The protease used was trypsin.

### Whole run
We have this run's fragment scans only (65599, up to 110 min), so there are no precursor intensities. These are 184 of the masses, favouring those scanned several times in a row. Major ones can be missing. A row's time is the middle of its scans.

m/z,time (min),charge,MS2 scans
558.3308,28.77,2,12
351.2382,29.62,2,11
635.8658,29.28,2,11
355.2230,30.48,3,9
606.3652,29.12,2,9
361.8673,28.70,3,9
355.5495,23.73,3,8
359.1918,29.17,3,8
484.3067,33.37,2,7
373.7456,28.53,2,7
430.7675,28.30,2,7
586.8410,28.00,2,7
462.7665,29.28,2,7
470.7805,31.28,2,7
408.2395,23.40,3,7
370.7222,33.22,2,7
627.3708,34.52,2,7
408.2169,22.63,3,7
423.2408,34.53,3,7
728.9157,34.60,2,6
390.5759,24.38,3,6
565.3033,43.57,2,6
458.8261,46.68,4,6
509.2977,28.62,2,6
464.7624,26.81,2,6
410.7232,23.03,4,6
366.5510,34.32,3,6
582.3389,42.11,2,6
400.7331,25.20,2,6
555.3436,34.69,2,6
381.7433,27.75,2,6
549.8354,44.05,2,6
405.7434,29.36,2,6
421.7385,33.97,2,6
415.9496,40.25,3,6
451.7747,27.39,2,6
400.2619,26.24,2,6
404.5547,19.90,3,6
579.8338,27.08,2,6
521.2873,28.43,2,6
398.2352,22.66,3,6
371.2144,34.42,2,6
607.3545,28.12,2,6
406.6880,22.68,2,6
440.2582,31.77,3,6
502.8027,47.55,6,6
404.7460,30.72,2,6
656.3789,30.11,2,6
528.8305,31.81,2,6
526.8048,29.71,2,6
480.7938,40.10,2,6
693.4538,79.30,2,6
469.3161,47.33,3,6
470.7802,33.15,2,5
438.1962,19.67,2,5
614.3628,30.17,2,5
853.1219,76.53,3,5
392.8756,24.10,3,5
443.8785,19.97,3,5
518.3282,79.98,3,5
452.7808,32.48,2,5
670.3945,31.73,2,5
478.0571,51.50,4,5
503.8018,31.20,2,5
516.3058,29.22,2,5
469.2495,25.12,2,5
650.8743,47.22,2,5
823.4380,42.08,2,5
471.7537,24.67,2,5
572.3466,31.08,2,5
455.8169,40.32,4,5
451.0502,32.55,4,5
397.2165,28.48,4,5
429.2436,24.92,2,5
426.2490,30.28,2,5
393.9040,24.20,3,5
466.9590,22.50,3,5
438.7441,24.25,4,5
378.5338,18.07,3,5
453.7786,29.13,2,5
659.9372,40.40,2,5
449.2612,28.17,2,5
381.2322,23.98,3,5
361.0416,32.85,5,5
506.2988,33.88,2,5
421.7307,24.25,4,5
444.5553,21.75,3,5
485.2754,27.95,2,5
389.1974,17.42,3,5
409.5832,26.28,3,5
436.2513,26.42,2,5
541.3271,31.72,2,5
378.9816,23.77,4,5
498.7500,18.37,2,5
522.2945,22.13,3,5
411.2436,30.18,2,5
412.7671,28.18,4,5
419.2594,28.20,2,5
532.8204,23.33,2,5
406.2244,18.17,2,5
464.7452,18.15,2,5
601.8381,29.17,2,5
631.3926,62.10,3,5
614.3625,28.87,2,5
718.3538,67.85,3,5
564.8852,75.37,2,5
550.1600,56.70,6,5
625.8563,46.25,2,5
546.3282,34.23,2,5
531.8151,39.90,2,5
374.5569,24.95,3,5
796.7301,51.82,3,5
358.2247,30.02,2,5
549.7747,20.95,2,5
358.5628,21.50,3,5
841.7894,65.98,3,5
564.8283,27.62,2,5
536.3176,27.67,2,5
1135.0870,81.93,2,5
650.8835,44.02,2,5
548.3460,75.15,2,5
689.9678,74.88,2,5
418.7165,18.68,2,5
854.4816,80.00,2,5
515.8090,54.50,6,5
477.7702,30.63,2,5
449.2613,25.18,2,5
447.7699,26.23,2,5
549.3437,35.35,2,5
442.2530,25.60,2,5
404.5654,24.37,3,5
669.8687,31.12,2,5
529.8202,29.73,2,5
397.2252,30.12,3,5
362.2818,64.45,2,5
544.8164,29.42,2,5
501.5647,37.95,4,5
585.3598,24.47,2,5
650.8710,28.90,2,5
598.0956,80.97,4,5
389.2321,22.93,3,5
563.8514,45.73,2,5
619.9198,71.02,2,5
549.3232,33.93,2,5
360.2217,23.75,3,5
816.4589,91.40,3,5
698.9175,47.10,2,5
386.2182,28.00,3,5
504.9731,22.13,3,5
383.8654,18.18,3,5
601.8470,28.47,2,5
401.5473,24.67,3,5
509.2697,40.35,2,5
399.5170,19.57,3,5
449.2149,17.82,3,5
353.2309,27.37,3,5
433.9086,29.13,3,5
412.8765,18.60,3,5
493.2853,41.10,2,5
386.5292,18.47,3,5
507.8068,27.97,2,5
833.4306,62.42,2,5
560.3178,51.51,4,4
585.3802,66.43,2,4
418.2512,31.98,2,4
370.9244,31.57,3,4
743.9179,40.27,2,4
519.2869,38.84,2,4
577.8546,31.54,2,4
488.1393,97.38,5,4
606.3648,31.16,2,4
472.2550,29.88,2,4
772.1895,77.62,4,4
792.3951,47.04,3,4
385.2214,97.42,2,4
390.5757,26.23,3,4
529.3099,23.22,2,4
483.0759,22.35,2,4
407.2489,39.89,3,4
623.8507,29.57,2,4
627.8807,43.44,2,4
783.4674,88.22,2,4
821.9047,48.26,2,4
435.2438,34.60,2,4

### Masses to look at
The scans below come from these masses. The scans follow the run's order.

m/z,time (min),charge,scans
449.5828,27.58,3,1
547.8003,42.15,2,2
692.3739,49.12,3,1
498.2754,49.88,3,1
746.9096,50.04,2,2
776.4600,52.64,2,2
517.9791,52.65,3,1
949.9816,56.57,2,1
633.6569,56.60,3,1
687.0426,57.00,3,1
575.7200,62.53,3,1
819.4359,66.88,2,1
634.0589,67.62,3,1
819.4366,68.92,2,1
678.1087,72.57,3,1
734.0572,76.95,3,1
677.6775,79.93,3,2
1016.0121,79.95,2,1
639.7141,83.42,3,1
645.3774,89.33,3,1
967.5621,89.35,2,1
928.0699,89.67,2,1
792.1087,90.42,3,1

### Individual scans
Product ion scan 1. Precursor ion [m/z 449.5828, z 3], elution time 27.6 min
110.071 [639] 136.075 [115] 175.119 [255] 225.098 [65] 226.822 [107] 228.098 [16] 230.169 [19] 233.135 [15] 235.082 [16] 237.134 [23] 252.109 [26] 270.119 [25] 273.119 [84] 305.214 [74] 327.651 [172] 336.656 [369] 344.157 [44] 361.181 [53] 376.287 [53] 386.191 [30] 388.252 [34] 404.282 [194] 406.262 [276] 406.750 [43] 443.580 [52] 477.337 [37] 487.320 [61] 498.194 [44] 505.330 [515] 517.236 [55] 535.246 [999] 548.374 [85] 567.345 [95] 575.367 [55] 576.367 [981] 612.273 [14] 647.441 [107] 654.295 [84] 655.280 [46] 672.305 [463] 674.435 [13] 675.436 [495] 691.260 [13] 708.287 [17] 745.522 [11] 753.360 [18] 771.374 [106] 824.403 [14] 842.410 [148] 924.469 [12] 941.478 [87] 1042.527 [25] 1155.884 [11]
Fragment assignments: 175.12: y1; 361.18: y3; 535.25: y5; 672.31: y6; 336.66: y6(2+); 771.37: y7; 386.19: y7(2+); 842.41: y8; 941.48: y9; 406.26: b1; 505.33: b2; 576.37: b3; 675.44: b4; 406.75: b5(2+); 273.12: y2-NH3; 344.16: y3-NH3; 517.24: y5-H2O; 654.30: y6-H2O; 655.28: y6-NH3; 327.65: y6-H2O(2+); 753.36: y7-H2O; 824.40: y8-H2O; 487.32: b2-H2O; 477.34: a2; 548.37: a3; 647.44: a4; 443.58: p-H2O(3+); 225.10: internal HS; 237.13: internal VH; 110.07: imm(H); 305.21: cleaved tag
Proposed peptide: [+304.2071]-TVAVHSSADR
Certainty: 0.99

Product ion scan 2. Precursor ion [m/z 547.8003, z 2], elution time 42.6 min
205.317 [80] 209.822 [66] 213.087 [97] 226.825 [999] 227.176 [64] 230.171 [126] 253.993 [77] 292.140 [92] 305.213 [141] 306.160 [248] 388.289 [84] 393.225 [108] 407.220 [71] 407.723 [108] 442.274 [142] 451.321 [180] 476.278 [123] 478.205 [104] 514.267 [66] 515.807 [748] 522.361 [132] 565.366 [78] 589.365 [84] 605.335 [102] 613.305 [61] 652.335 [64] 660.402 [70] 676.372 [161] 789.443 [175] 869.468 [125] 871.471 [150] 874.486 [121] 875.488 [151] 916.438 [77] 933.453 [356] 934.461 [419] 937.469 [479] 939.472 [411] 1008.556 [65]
Fragment assignments: 306.16: y2; 476.28: b2; 589.37: b3; 660.40: b4; 789.44: b5; 305.21: cleaved tag
Proposed peptide: [+304.2071]-GNIAEMR
Certainty: 0.90

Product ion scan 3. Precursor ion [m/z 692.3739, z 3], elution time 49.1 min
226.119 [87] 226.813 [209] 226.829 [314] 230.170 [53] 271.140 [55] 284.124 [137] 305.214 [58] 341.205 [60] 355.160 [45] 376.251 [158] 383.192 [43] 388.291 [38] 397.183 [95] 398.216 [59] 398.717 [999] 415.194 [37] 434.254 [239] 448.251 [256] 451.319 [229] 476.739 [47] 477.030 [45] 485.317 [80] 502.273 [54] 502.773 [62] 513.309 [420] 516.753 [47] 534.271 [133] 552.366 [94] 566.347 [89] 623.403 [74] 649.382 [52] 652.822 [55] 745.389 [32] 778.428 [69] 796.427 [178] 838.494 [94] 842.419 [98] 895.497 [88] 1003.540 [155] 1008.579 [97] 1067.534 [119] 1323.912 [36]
Fragment assignments: 451.32: y1; 566.35: y2; 842.42: y4; 1067.53: y6; 534.27: y6(2+); 376.25: b1; 513.31: b2; 341.21: b4(2+); 796.43: b5; 398.72: b5(2+); 895.50: b6; 448.25: b6(2+); 1008.58: b7; 649.38: y3-CH4SO; 778.43: y4-CH4SO; 476.74: y5-H2O(2+); 1003.54: y6-CH4SO; 502.27: y6-CH4SO(2+); 485.32: a2; 226.12: internal PQ; 284.12: internal PAD; 355.16: internal PQE; 383.19: internal PADV; 305.21: cleaved tag; 502.77: y6-CH4SO(2+) M+1
Proposed peptide: [+304.2071]-AHPADVLPQEM[+15.9949]DK[+304.2071]
Certainty: 0.99

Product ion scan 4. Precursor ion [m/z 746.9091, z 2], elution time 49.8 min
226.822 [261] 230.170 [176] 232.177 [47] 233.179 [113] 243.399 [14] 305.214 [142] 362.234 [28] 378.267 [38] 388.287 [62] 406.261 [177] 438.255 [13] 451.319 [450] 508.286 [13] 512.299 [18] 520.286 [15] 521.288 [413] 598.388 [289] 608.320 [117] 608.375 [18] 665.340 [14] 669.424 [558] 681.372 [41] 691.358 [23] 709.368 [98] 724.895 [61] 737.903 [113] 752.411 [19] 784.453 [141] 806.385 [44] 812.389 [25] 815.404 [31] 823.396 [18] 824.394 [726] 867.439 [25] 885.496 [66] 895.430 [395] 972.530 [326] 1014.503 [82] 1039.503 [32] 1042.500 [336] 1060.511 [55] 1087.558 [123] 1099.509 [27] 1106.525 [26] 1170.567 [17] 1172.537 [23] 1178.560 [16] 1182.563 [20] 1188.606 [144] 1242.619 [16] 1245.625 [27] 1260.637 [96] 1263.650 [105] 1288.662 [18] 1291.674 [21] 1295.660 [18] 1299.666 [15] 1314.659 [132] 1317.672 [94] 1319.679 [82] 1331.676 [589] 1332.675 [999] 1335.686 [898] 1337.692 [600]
Fragment assignments: 451.32: y1; 598.39: y2; 669.42: y3; 784.45: y4; 885.50: y5; 972.53: y6; 1087.56: y7; 406.26: b1; 521.29: b2; 608.32: b3; 709.37: b4; 824.39: b5; 895.43: b6; 1042.50: b7; 691.36: b4-H2O; 806.39: b5-H2O; 378.27: a1; 681.37: a4; 867.44: a6; 1014.50: a7; 737.90: p-H2O(2+); 305.21: cleaved tag
Proposed peptide: [+304.2071]-TDSTDAFK[+304.2071]
Certainty: 0.99

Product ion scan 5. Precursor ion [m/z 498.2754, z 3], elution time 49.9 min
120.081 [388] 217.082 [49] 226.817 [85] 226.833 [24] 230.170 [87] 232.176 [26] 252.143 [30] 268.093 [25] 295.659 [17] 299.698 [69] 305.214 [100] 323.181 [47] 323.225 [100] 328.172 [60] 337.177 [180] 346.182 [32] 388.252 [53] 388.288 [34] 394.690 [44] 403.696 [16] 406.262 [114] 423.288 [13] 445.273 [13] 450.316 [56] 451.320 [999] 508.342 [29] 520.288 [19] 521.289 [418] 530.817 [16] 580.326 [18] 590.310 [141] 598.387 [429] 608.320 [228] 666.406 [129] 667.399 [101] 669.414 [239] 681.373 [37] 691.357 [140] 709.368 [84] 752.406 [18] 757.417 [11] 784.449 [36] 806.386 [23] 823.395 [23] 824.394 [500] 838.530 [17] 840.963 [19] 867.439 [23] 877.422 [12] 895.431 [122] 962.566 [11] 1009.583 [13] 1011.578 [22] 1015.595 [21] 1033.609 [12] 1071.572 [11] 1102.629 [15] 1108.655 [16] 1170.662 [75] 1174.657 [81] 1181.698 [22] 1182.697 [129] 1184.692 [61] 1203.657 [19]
The same neutral mass as scan 4, in a different charge state and at about the same time. The peaks in common include that scan's b2, b3, b4, b5, b6, y1, y2 and y4.
Fragment assignments: 451.32: y1; 598.39: y2; 299.70: y2(2+); 784.45: y4; 406.26: b1; 521.29: b2; 608.32: b3; 709.37: b4; 824.39: b5; 895.43: b6; 590.31: b3-H2O; 691.36: b4-H2O; 806.39: b5-H2O; 877.42: b6-H2O; 580.33: a3; 681.37: a4; 867.44: a6; 217.08: internal TD; 120.08: imm(F); 305.21: cleaved tag
Proposed peptide: [+304.2071]-TDSTDAFK[+304.2071]
Certainty: 0.99

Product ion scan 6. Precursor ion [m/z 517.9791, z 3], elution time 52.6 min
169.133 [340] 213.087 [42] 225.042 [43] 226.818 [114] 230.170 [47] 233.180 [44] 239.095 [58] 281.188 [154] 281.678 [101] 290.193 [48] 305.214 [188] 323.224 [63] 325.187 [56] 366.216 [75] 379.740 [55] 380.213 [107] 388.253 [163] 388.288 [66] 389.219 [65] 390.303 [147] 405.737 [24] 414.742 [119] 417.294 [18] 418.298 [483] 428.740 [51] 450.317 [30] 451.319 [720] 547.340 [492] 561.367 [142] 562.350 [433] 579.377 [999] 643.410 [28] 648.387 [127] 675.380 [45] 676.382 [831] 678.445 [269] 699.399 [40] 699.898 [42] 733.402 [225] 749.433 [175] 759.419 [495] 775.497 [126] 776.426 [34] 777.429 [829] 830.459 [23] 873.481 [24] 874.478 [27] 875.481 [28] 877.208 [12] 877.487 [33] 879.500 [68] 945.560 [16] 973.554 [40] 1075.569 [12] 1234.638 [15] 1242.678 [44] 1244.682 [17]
Fragment assignments: 451.32: y1; 579.38: y2; 290.19: y2(2+); 678.45: y3; 775.50: y4; 388.25: y4(2+); 418.30: b1; 547.34: b2; 676.38: b3; 777.43: b4; 874.48: b5; 973.55: b6; 561.37: y2-H2O; 562.35: y2-NH3; 281.68: y2-NH3(2+); 379.74: y4-NH3(2+); 759.42: b4-H2O; 390.30: a1; 648.39: a3; 749.43: a4; 945.56: a6; 325.19: internal PVQ; 305.21: cleaved tag; 875.48: b5 M+1
Proposed peptide: [+304.2071]-IEETPVQK[+304.2071]
Certainty: 0.99

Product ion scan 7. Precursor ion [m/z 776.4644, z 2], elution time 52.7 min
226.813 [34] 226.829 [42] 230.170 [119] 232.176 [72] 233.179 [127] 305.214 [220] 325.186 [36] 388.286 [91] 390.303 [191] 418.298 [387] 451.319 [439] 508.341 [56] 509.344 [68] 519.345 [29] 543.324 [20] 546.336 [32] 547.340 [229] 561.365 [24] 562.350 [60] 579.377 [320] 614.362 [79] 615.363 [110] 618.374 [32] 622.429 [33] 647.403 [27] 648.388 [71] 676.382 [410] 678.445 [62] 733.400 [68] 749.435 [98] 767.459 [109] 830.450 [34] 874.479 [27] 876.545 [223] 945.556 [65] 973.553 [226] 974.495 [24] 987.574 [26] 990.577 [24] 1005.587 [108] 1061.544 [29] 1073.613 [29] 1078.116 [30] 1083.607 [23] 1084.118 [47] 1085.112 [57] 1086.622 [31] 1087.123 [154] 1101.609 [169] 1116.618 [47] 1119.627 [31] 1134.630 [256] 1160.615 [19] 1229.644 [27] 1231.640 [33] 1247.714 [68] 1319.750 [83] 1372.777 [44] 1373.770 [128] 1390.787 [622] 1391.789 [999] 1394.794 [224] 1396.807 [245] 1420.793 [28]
The same neutral mass as scan 6, in a different charge state and at about the same time. Recurring here: scan 6's b1, b2, b3, b5, b6, y1, y2 and y3.
Fragment assignments: 451.32: y1; 579.38: y2; 678.45: y3; 876.55: y5; 1005.59: y6; 1134.63: y7; 418.30: b1; 547.34: b2; 676.38: b3; 874.48: b5; 973.55: b6; 1101.61: b7; 561.37: y2-H2O; 562.35: y2-NH3; 987.57: y6-H2O; 1116.62: y7-H2O; 1083.61: b7-H2O; 390.30: a1; 519.35: a2; 648.39: a3; 945.56: a6; 1073.61: a7; 767.46: p-H2O(2+); 325.19: internal PVQ; 305.21: cleaved tag
Proposed peptide: [+304.2071]-IEETPVQK[+304.2071]
Certainty: 0.99

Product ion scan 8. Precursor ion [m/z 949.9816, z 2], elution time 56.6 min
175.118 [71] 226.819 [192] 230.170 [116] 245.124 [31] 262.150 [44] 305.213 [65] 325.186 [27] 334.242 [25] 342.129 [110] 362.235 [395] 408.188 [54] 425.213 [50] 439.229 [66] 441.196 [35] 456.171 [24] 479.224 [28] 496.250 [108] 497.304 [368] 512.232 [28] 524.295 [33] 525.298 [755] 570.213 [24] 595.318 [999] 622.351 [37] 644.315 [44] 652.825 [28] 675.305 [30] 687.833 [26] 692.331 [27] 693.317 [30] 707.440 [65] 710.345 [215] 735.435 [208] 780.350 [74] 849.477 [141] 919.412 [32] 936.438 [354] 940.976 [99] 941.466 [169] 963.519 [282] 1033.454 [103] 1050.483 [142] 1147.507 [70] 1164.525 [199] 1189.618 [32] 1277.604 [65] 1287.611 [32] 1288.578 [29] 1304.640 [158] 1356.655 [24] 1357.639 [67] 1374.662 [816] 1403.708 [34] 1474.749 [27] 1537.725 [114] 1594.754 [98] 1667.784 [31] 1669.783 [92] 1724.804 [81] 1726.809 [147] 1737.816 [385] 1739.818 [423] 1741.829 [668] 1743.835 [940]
Fragment assignments: 175.12: y1; 262.15: y2; 425.21: y3; 496.25: y4; 595.32: y5; 710.35: y6; 936.44: y8; 1050.48: y9; 1164.53: y10; 1277.60: y11; 1374.66: y12; 687.83: y12(2+); 1537.73: y13; 362.24: b1; 525.30: b2; 622.35: b3; 735.44: b4; 849.48: b5; 963.52: b6; 1189.62: b8; 1304.64: b9; 1403.71: b10; 1474.75: b11; 245.12: y2-NH3; 408.19: y3-NH3; 479.22: y4-NH3; 692.33: y6-H2O; 693.32: y6-NH3; 919.41: y8-NH3; 1033.45: y9-NH3; 1147.51: y10-NH3; 1356.66: y12-H2O; 1357.64: y12-NH3; 1287.61: b9-NH3; 334.24: a1; 497.30: a2; 707.44: a4; 940.98: p-H2O(2+); 941.47: p-NH3(2+); 325.19: internal PIN; 342.13: internal PED; 439.23: internal PINN; 441.20: internal PEDV; 456.17: internal NPED; 512.23: internal PEDVA; 305.21: cleaved tag
Proposed peptide: [+304.2071]-GYPINNPEDVAYSR
Certainty: 0.99

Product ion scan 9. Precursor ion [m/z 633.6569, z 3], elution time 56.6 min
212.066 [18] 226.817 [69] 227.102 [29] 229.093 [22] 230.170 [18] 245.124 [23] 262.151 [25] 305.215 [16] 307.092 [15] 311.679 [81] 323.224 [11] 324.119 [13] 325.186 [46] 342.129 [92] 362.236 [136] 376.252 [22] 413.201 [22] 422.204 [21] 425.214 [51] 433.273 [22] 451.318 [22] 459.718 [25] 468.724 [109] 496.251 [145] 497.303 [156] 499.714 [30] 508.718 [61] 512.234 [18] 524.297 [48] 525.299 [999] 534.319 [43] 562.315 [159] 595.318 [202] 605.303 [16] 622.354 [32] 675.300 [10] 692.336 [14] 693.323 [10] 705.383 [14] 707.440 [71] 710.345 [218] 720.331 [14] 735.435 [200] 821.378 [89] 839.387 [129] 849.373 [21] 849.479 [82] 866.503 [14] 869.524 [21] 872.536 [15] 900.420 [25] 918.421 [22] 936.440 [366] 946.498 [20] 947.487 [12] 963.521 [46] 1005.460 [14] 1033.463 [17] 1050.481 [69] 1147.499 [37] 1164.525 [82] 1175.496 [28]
Same neutral mass as scan 8, in a different charge state and at about the same time. The peaks in common include scan 8's y2, y3, y4, y5, y6, y8, y9 and y10.
Fragment assignments: 262.15: y2; 425.21: y3; 496.25: y4; 595.32: y5; 710.35: y6; 839.39: y7; 936.44: y8; 468.72: y8(2+); 1050.48: y9; 1164.53: y10; 362.24: b1; 525.30: b2; 622.35: b3; 735.44: b4; 849.48: b5; 963.52: b6; 245.12: y2-NH3; 692.34: y6-H2O; 693.32: y6-NH3; 821.38: y7-H2O; 918.42: y8-H2O; 459.72: y8-H2O(2+); 1033.46: y9-NH3; 1147.50: y10-NH3; 946.50: b6-NH3; 497.30: a2; 707.44: a4; 227.10: internal PE; 229.09: internal NN; 324.12: internal PED-H2O; 325.19: internal PIN; 342.13: internal PED; 512.23: internal PEDVA; 675.30: internal PEDVAY; 305.22: cleaved tag
Proposed peptide: [+304.2071]-GYPINNPEDVAYSR
Certainty: 0.99

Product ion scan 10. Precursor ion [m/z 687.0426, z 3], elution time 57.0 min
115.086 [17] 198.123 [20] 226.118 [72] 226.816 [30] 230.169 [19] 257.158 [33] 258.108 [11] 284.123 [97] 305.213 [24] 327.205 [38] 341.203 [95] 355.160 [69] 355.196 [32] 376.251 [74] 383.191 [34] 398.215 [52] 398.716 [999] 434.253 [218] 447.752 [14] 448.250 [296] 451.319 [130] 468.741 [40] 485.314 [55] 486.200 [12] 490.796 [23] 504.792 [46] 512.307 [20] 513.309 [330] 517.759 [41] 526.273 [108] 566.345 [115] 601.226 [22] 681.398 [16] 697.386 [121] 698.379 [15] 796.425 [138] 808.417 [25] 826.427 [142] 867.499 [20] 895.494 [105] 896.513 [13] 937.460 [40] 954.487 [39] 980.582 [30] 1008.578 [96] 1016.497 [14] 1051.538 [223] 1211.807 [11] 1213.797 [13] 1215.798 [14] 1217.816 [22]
Against scan 3, the neutral mass is about 15.99 Da lighter. Shared peaks include scan 3's b4(2+), b5, b5(2+), b6, b6(2+), b7, y1 and y2. Shifted by that mass, divided by the ion's charge: scan 3's y4 to 826.43, y6 to 1051.54, y6(2+) to 526.27.
Fragment assignments: 451.32: y1; 566.35: y2; 697.39: y3; 826.43: y4; 954.49: y5; 1051.54: y6; 526.27: y6(2+); 376.25: b1; 513.31: b2; 257.16: b2(2+); 681.40: b4; 341.20: b4(2+); 796.43: b5; 398.72: b5(2+); 895.49: b6; 448.25: b6(2+); 1008.58: b7; 504.79: b7(2+); 808.42: y4-H2O; 937.46: y5-NH3; 468.74: y5-H2O(2+); 517.76: y6-NH3(2+); 485.31: a2; 867.50: a6; 980.58: a7; 198.12: internal PQ-CO; 226.12: internal PQ; 258.11: internal QE; 284.12: internal PAD; 355.16: internal PQE; 383.19: internal PADV; 486.20: internal PQEM; 601.23: internal PQEMD; 305.21: cleaved tag
Proposed peptide: [+304.2071]-AHPADVLPQEMDK[+304.2071]
Certainty: 0.99

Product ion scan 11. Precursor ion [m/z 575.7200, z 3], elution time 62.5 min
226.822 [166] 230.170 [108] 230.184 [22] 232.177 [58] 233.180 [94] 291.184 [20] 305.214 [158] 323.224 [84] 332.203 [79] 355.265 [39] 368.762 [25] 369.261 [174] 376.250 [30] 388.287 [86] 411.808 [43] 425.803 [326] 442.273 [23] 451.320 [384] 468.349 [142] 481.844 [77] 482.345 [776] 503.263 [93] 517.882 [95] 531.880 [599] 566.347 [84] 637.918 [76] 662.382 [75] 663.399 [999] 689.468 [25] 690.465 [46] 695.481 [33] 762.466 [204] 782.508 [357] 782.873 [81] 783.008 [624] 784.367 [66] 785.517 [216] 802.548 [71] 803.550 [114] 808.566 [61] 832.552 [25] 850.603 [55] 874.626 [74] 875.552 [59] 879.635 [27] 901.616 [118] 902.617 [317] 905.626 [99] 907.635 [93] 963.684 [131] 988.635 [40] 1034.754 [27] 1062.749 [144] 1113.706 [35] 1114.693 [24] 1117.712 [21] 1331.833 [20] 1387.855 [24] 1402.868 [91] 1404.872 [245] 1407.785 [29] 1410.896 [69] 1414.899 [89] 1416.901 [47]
Fragment assignments: 451.32: y1; 566.35: y2; 663.40: y3; 332.20: y3(2+); 762.47: y4; 875.55: y5; 988.64: y6; 369.26: b1(2+); 850.60: b2; 425.80: b2(2+); 963.68: b3; 482.35: b3(2+); 1062.75: b4; 531.88: b4(2+); 637.92: b6(2+); 1034.75: a4; 305.21: cleaved tag
Proposed peptide: [+304.2071]-K[+304.2071]LLVPDK[+304.2071]
Certainty: 0.99

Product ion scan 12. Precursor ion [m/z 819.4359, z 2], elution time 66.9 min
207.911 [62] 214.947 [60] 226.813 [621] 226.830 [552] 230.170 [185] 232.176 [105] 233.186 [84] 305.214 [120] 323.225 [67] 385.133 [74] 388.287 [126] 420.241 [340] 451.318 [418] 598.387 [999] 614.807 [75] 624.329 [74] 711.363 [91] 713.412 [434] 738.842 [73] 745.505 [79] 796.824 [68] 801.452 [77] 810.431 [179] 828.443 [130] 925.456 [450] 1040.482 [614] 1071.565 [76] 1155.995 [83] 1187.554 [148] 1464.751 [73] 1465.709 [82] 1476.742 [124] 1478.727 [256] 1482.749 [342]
Fragment assignments: 451.32: y1; 598.39: y2; 713.41: y3; 828.44: y4; 1071.57: y7; 420.24: b1; 624.33: b3; 711.36: b4; 810.43: b5; 925.46: b6; 1040.48: b7; 1187.55: b8; 305.21: cleaved tag
Proposed peptide: [+304.2071]-DFGSVDN[+0.9840]FK[+304.2071]
Certainty: 0.99

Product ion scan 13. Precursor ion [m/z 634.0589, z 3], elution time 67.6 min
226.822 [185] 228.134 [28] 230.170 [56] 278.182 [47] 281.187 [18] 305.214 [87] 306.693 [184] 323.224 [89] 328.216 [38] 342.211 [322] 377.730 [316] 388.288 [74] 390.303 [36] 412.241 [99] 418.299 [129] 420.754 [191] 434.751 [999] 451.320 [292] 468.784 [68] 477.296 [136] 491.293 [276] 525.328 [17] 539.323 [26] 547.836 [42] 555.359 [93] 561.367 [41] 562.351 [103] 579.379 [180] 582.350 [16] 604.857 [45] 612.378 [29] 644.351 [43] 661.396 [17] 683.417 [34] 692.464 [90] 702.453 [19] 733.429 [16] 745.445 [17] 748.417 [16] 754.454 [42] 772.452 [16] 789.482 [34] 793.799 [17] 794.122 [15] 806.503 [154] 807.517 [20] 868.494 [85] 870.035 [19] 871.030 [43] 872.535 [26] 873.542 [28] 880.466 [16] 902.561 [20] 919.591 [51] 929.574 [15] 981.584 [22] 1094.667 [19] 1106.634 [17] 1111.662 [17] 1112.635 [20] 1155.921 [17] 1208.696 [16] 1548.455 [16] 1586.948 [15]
Fragment assignments: 451.32: y1; 579.38: y2; 692.46: y3; 806.50: y4; 919.59: y5; 418.30: b1; 555.36: b2; 278.18: b2(2+); 612.38: b3; 306.69: b3(2+); 683.42: b4; 342.21: b4(2+); 754.45: b5; 377.73: b5(2+); 868.49: b6; 434.75: b6(2+); 981.58: b7; 491.29: b7(2+); 1094.67: b8; 547.84: b8(2+); 1208.70: b9; 604.86: b9(2+); 661.40: b10(2+); 561.37: y2-H2O; 562.35: y2-NH3; 789.48: y4-NH3; 902.56: y5-NH3; 733.43: y11-NH3(2+); 539.32: b8-NH3(2+); 390.30: a1; 228.13: internal NI; 305.21: cleaved tag
Proposed peptide: [+304.2071]-IHGAANILNLQK[+304.2071]
Certainty: 0.99

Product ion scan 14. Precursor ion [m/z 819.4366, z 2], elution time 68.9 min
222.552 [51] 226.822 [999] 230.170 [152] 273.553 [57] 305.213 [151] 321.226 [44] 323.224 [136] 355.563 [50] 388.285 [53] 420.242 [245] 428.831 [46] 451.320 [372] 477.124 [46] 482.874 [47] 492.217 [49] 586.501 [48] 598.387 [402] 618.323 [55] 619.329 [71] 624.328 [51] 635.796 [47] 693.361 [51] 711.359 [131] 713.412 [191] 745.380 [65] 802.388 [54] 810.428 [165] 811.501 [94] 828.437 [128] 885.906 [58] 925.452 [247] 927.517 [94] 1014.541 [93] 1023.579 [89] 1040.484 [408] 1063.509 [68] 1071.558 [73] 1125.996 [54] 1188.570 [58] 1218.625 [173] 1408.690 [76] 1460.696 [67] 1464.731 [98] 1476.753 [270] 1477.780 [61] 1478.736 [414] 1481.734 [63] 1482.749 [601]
The same precursor as scan 12, but 2 min later. Shared peaks include that scan's b5, b6, b7, y1, y2, y3, y4 and y7.
Fragment assignments: 451.32: y1; 598.39: y2; 713.41: y3; 828.44: y4; 927.52: y5; 1014.54: y6; 1071.56: y7; 1218.63: y8; 420.24: b1; 624.33: b3; 711.36: b4; 810.43: b5; 925.45: b6; 1040.48: b7; 305.21: cleaved tag
Proposed peptide: [+304.2071]-DFGSVDN[+0.9840]FK[+304.2071]
Certainty: 0.99

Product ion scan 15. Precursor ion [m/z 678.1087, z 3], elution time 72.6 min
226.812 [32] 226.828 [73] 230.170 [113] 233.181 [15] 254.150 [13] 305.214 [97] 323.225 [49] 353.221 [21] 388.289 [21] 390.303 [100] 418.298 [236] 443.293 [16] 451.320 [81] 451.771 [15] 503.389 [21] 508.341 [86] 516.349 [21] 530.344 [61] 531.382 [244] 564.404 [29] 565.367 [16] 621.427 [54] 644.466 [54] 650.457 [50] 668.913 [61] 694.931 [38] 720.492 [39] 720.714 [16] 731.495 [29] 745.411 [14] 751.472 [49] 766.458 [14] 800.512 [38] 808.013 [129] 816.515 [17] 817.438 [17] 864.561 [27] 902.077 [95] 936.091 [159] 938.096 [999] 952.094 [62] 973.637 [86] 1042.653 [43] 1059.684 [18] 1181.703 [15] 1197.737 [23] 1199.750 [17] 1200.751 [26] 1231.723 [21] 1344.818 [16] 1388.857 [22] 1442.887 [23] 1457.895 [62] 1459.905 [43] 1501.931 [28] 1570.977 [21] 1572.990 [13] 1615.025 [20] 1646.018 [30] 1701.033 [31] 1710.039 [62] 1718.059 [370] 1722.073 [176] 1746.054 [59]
Fragment assignments: 451.32: y1; 508.34: y2; 621.43: y3; 720.49: y4; 973.64: y7; 565.37: y8(2+); 1388.86: y11; 694.93: y11(2+); 1501.93: y12; 751.47: y12(2+); 1615.03: y13; 808.01: y13(2+); 418.30: b1; 531.38: b2; 644.47: b3; 731.50: b4; 1059.68: b7; 530.34: b7(2+); 1042.65: b7-NH3; 390.30: a1; 503.39: a2; 254.15: internal PGV; 353.22: internal PGVV; 305.21: cleaved tag
Proposed peptide: [+304.2071]-IIISTARPGVVIGK[+304.2071]
Certainty: 0.99

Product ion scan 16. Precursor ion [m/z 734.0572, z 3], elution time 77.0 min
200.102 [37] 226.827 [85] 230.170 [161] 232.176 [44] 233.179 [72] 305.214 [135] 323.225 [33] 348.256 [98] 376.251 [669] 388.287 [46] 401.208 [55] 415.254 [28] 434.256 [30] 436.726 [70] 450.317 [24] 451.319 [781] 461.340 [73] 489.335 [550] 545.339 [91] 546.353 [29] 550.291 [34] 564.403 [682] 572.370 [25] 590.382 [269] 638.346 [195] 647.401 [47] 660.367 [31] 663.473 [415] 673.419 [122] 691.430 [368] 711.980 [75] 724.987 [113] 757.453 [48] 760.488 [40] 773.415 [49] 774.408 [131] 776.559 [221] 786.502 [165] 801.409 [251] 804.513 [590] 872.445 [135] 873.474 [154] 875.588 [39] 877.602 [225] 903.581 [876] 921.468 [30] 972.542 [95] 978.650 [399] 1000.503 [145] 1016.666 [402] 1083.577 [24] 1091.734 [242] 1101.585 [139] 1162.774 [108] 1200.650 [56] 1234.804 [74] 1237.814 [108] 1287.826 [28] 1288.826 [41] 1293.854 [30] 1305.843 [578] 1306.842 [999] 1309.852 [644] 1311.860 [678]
Fragment assignments: 545.34: y5; 660.37: y6; 774.41: y7; 873.47: y8; 972.54: y9; 1101.59: y10; 1200.65: y11; 434.26: b1; 638.35: b3; 801.41: b4; 872.45: b5; 1000.50: b6; 1083.58: y10-H2O; 773.42: a4; 305.21: cleaved tag
Proposed peptide: [+304.2071]-EFGYAQVEVVNDSALVR
Certainty: 0.90
Probable second peptide in the scan: [+304.2071]-AITTLVIK[+304.2071]/2 at m/z 733.99, with 451.32: y1; 489.34: b2; 564.40: y2; 590.38: b3; 663.47: y3; 691.43: b4; 776.56: y4; 804.51: b5; 877.60: y5; 903.58: b6; 978.65: y6; 1016.67: b7; 1091.73: y7

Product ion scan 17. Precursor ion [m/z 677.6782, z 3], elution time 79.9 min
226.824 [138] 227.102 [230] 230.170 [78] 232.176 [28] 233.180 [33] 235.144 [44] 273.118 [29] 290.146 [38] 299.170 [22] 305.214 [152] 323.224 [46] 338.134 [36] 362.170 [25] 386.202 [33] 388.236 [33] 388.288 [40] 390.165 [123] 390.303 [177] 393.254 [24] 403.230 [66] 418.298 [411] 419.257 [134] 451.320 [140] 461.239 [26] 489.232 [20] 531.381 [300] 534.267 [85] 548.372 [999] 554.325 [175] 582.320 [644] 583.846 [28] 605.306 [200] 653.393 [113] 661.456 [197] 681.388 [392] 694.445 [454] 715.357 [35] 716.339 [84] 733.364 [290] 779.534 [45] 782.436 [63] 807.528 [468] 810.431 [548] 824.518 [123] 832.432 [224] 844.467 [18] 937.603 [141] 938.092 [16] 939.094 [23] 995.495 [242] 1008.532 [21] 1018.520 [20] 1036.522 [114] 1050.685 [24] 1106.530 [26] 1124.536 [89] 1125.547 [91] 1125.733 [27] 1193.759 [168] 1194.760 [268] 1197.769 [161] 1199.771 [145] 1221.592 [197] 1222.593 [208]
Fragment assignments: 290.15: y2; 403.23: y3; 534.27: y4; 605.31: y5; 733.36: y6; 832.43: y7; 995.50: y8; 1124.54: y9; 1221.59: y10; 419.26: b2; 582.32: b3; 681.39: b4; 810.43: b5; 1036.52: b7; 273.12: y2-NH3; 386.20: y3-NH3; 715.36: y6-H2O; 716.34: y6-NH3; 1106.53: y9-H2O; 1018.52: b7-H2O; 554.33: a3; 653.39: a4; 782.44: a5; 1008.53: a7; 299.17: internal VQA; 390.17: internal PEY; 489.23: internal YVEP; 305.21: cleaved tag; 1125.55: y9 M+1; 1222.59: y10 M+1
Proposed peptide: [+304.2071]-GGYVEPEYVQAMLDR
Certainty: 0.99

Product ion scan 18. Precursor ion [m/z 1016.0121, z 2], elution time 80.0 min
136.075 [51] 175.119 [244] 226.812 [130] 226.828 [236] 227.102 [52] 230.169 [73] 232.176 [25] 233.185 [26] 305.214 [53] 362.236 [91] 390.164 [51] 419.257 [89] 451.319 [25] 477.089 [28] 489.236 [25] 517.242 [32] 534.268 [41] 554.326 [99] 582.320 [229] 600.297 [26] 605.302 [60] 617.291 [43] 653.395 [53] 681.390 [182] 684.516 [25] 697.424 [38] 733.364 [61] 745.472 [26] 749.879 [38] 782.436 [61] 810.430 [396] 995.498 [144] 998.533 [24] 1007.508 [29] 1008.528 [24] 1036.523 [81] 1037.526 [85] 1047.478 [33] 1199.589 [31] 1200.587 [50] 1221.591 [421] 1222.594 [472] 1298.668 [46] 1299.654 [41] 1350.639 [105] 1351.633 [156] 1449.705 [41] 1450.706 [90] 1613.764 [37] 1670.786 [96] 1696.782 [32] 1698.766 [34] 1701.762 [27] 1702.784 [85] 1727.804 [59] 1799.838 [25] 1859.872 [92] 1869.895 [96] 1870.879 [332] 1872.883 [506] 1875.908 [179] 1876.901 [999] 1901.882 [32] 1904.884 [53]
The same neutral mass as scan 17, at another charge and at about the same time. The peaks in common include that scan's b4, b5, b7, y4, y5, y6, y8 and y10.
Fragment assignments: 175.12: y1; 534.27: y4; 605.30: y5; 733.36: y6; 995.50: y8; 1221.59: y10; 1350.64: y11; 1449.71: y12; 362.24: b1; 419.26: b2; 582.32: b3; 681.39: b4; 810.43: b5; 1036.52: b7; 1199.59: b8; 1298.67: b9; 517.24: y4-NH3; 554.33: a3; 653.40: a4; 782.44: a5; 1008.53: a7; 1007.51: p-NH3(2+); 390.16: internal PEY; 489.24: internal YVEP; 617.29: internal PEYVQ; 136.08: imm(Y); 305.21: cleaved tag; 1037.53: b7 M+1; 1222.59: y10 M+1; 1351.63: y11 M+1
Proposed peptide: [+304.2071]-GGYVEPEYVQAMLDR
Certainty: 0.99

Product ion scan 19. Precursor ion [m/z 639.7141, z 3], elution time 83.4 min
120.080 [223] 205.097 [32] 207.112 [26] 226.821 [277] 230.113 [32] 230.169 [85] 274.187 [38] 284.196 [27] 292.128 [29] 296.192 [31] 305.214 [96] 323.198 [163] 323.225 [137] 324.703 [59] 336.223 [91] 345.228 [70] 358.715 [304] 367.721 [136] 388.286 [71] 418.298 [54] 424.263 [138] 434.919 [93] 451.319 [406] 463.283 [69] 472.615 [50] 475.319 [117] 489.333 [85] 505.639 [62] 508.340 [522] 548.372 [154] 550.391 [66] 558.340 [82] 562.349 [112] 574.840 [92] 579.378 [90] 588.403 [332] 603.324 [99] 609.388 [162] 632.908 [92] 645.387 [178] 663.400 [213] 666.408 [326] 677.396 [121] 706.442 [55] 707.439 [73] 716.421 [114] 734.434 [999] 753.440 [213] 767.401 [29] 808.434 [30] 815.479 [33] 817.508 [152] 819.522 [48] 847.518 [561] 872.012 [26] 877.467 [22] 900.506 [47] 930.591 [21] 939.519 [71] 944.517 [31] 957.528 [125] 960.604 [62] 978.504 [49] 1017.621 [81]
Fragment assignments: 451.32: y1; 508.34: y2; 609.39: y3; 666.41: y4; 753.44: y5; 900.51: y6; 957.53: y7; 562.35: b3; 663.40: b4; 734.43: b5; 847.52: b6; 960.60: b7; 1017.62: b8; 296.19: y3-H2O(2+); 324.70: y4-H2O(2+); 939.52: y7-H2O; 645.39: b4-H2O; 716.42: b5-H2O; 706.44: a5; 819.52: a6; 205.10: internal GF; 284.20: internal IIG; 292.13: internal GFS; 120.08: imm(F); 305.21: cleaved tag
Proposed peptide: [+304.2071]-GSLTAIIGFSGTGK[+304.2071]
Certainty: 0.98

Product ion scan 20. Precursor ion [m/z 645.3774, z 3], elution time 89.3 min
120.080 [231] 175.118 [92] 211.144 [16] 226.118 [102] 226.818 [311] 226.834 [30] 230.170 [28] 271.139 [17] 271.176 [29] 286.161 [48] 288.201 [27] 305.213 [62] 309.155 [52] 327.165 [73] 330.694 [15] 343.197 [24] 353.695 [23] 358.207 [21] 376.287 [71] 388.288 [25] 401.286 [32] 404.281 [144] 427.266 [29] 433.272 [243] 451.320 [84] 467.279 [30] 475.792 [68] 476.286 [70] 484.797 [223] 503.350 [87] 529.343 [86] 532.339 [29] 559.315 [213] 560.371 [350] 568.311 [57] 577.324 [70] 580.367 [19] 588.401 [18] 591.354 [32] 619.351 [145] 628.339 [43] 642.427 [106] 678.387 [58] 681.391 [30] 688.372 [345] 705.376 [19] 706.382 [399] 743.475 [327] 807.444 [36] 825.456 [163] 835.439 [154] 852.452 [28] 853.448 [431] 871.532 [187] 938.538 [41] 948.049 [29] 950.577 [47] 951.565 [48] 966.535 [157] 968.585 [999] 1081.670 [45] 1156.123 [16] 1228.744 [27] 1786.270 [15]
Fragment assignments: 175.12: y1; 288.20: y2; 401.29: y3; 529.34: y4; 642.43: y5; 743.48: y6; 871.53: y7; 968.59: y8; 484.80: y8(2+); 1081.67: y9; 1228.74: y10; 433.27: b1; 619.35: b2; 706.38: b3; 853.45: b4; 966.54: b5; 271.18: y2-NH3; 427.27: y7-H2O(2+); 950.58: y8-H2O; 951.57: y8-NH3; 475.79: y8-H2O(2+); 476.29: y8-NH3(2+); 532.34: y9-H2O(2+); 688.37: b3-H2O; 835.44: b4-H2O; 591.35: a2; 678.39: a3; 825.46: a4; 938.54: a5; 211.14: internal LP; 226.12: internal PQ; 309.16: internal PQT-H2O; 327.17: internal PQT; 343.20: internal QTI; 568.31: internal PQTIQ; 681.39: internal PQTIQI; 120.08: imm(F); 305.21: cleaved tag
Proposed peptide: [+304.2071]-QWSFLPQTIQIIR
Certainty: 0.99

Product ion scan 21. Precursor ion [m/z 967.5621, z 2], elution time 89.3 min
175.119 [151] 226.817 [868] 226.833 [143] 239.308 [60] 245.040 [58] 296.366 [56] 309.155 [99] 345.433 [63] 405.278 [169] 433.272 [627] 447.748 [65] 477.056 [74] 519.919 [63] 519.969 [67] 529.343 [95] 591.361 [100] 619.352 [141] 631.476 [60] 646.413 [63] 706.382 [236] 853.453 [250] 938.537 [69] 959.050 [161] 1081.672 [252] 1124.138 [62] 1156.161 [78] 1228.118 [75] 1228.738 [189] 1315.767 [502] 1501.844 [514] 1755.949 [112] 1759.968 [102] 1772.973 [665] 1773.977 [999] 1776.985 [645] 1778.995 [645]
Same neutral mass as scan 20, in a different charge state and at about the same time. Recurring here: scan 20's b1, b2, b3, b4, y1, y4, y9 and y10.
Fragment assignments: 175.12: y1; 529.34: y4; 1081.67: y9; 1228.74: y10; 1315.77: y11; 1501.84: y12; 433.27: b1; 619.35: b2; 706.38: b3; 853.45: b4; 405.28: a1; 591.36: a2; 959.05: p-NH3(2+)
Proposed peptide: [+304.2071]-QWSFLPQTIQIIR
Certainty: 0.99

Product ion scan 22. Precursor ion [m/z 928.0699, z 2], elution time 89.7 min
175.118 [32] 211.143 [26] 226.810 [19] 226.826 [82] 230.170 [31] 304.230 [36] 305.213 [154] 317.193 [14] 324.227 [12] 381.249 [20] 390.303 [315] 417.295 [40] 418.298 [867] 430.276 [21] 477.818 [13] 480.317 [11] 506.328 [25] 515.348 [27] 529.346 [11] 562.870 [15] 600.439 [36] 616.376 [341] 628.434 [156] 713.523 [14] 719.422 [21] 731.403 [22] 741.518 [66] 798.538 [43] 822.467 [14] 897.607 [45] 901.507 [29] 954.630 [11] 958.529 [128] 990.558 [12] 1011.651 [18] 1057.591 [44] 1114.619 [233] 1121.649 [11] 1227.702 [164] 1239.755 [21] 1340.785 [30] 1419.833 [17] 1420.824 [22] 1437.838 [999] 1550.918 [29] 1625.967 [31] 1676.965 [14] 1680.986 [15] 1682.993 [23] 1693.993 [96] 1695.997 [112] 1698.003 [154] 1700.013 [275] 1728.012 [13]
Fragment assignments: 175.12: y1; 317.19: y3; 430.28: y4; 529.35: y5; 616.38: y6; 731.40: y7; 901.51: y9; 958.53: y10; 1057.59: y11; 1114.62: y12; 1227.70: y13; 1340.79: y14; 1437.84: y15; 719.42: y15(2+); 418.30: b1; 515.35: b2; 628.43: b3; 741.52: b4; 798.54: b5; 897.61: b6; 954.63: b7; 1011.65: b8; 1239.76: b10; 1419.83: y15-H2O; 1420.82: y15-NH3; 390.30: a1; 600.44: a3; 713.52: a4; 211.14: internal PI; 324.23: internal PII; 381.25: internal PIIG; 480.32: internal PIIGV; 305.21: cleaved tag
Proposed peptide: [+304.2071]-LPIIGVGGIDSVIAAR
Certainty: 0.99

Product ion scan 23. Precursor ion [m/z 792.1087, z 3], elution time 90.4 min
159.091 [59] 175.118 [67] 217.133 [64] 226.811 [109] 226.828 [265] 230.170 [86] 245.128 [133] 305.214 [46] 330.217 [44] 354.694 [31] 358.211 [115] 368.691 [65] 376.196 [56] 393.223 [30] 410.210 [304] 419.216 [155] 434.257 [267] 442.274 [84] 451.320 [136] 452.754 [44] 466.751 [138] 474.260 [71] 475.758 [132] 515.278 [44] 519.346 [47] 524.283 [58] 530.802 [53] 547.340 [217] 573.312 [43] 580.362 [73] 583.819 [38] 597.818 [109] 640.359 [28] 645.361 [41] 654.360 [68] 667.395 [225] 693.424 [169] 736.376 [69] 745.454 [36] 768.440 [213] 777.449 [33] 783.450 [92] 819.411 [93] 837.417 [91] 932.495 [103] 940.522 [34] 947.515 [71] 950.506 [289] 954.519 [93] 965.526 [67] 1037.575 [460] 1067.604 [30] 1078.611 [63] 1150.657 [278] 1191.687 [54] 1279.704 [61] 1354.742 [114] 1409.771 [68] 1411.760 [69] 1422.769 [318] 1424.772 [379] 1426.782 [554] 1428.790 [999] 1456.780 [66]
Fragment assignments: 451.32: y1; 580.36: y2; 667.40: y3; 768.44: y4; 954.52: y5; 1067.60: y6; 442.27: b1; 573.31: b2; 736.38: b3; 368.69: b3(2+); 837.42: b4; 419.22: b4(2+); 950.51: b5; 475.76: b5(2+); 524.28: b6(2+); 597.82: b7(2+); 654.36: b8(2+); 819.41: b4-H2O; 410.21: b4-H2O(2+); 932.50: b5-H2O; 466.75: b5-H2O(2+); 515.28: b6-H2O(2+); 645.36: b8-H2O(2+); 358.21: internal IPF; 159.09: imm(W); 305.21: cleaved tag
Proposed peptide: [+304.2071]-HMYTIPFLLWTSEK[+304.2071]
Certainty: 0.99
Probable second peptide in the scan: [+304.2071]-ELPFSSLIFAR/2 at m/z 792.46, with 175.12: y1; 393.22: y3; 547.34: b2; 940.52: y8; 965.53: b6; 1037.58: y9; 1078.61: b7; 1150.66: y10; 1191.69: b8

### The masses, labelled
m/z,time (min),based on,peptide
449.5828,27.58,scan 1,[+304.2071]-TVAVHSSADR
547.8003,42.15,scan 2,[+304.2071]-GNIAEMR
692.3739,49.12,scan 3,[+304.2071]-AHPADVLPQEM[+15.9949]DK[+304.2071]
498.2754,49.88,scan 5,[+304.2071]-TDSTDAFK[+304.2071]
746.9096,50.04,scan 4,[+304.2071]-TDSTDAFK[+304.2071]
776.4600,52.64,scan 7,[+304.2071]-IEETPVQK[+304.2071]
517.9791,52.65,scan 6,[+304.2071]-IEETPVQK[+304.2071]
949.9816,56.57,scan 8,[+304.2071]-GYPINNPEDVAYSR
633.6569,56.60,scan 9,[+304.2071]-GYPINNPEDVAYSR
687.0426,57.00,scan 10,[+304.2071]-AHPADVLPQEMDK[+304.2071]
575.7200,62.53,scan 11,[+304.2071]-K[+304.2071]LLVPDK[+304.2071]
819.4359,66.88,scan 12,[+304.2071]-DFGSVDN[+0.9840]FK[+304.2071]
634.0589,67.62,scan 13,[+304.2071]-IHGAANILNLQK[+304.2071]
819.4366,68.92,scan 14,[+304.2071]-DFGSVDN[+0.9840]FK[+304.2071]
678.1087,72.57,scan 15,[+304.2071]-IIISTARPGVVIGK[+304.2071]
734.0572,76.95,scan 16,[+304.2071]-EFGYAQVEVVNDSALVR
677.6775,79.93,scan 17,[+304.2071]-GGYVEPEYVQAMLDR
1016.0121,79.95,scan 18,[+304.2071]-GGYVEPEYVQAMLDR
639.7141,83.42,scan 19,[+304.2071]-GSLTAIIGFSGTGK[+304.2071]
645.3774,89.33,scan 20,[+304.2071]-QWSFLPQTIQIIR
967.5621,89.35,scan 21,[+304.2071]-QWSFLPQTIQIIR
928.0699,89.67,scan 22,[+304.2071]-LPIIGVGGIDSVIAAR
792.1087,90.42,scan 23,[+304.2071]-HMYTIPFLLWTSEK[+304.2071]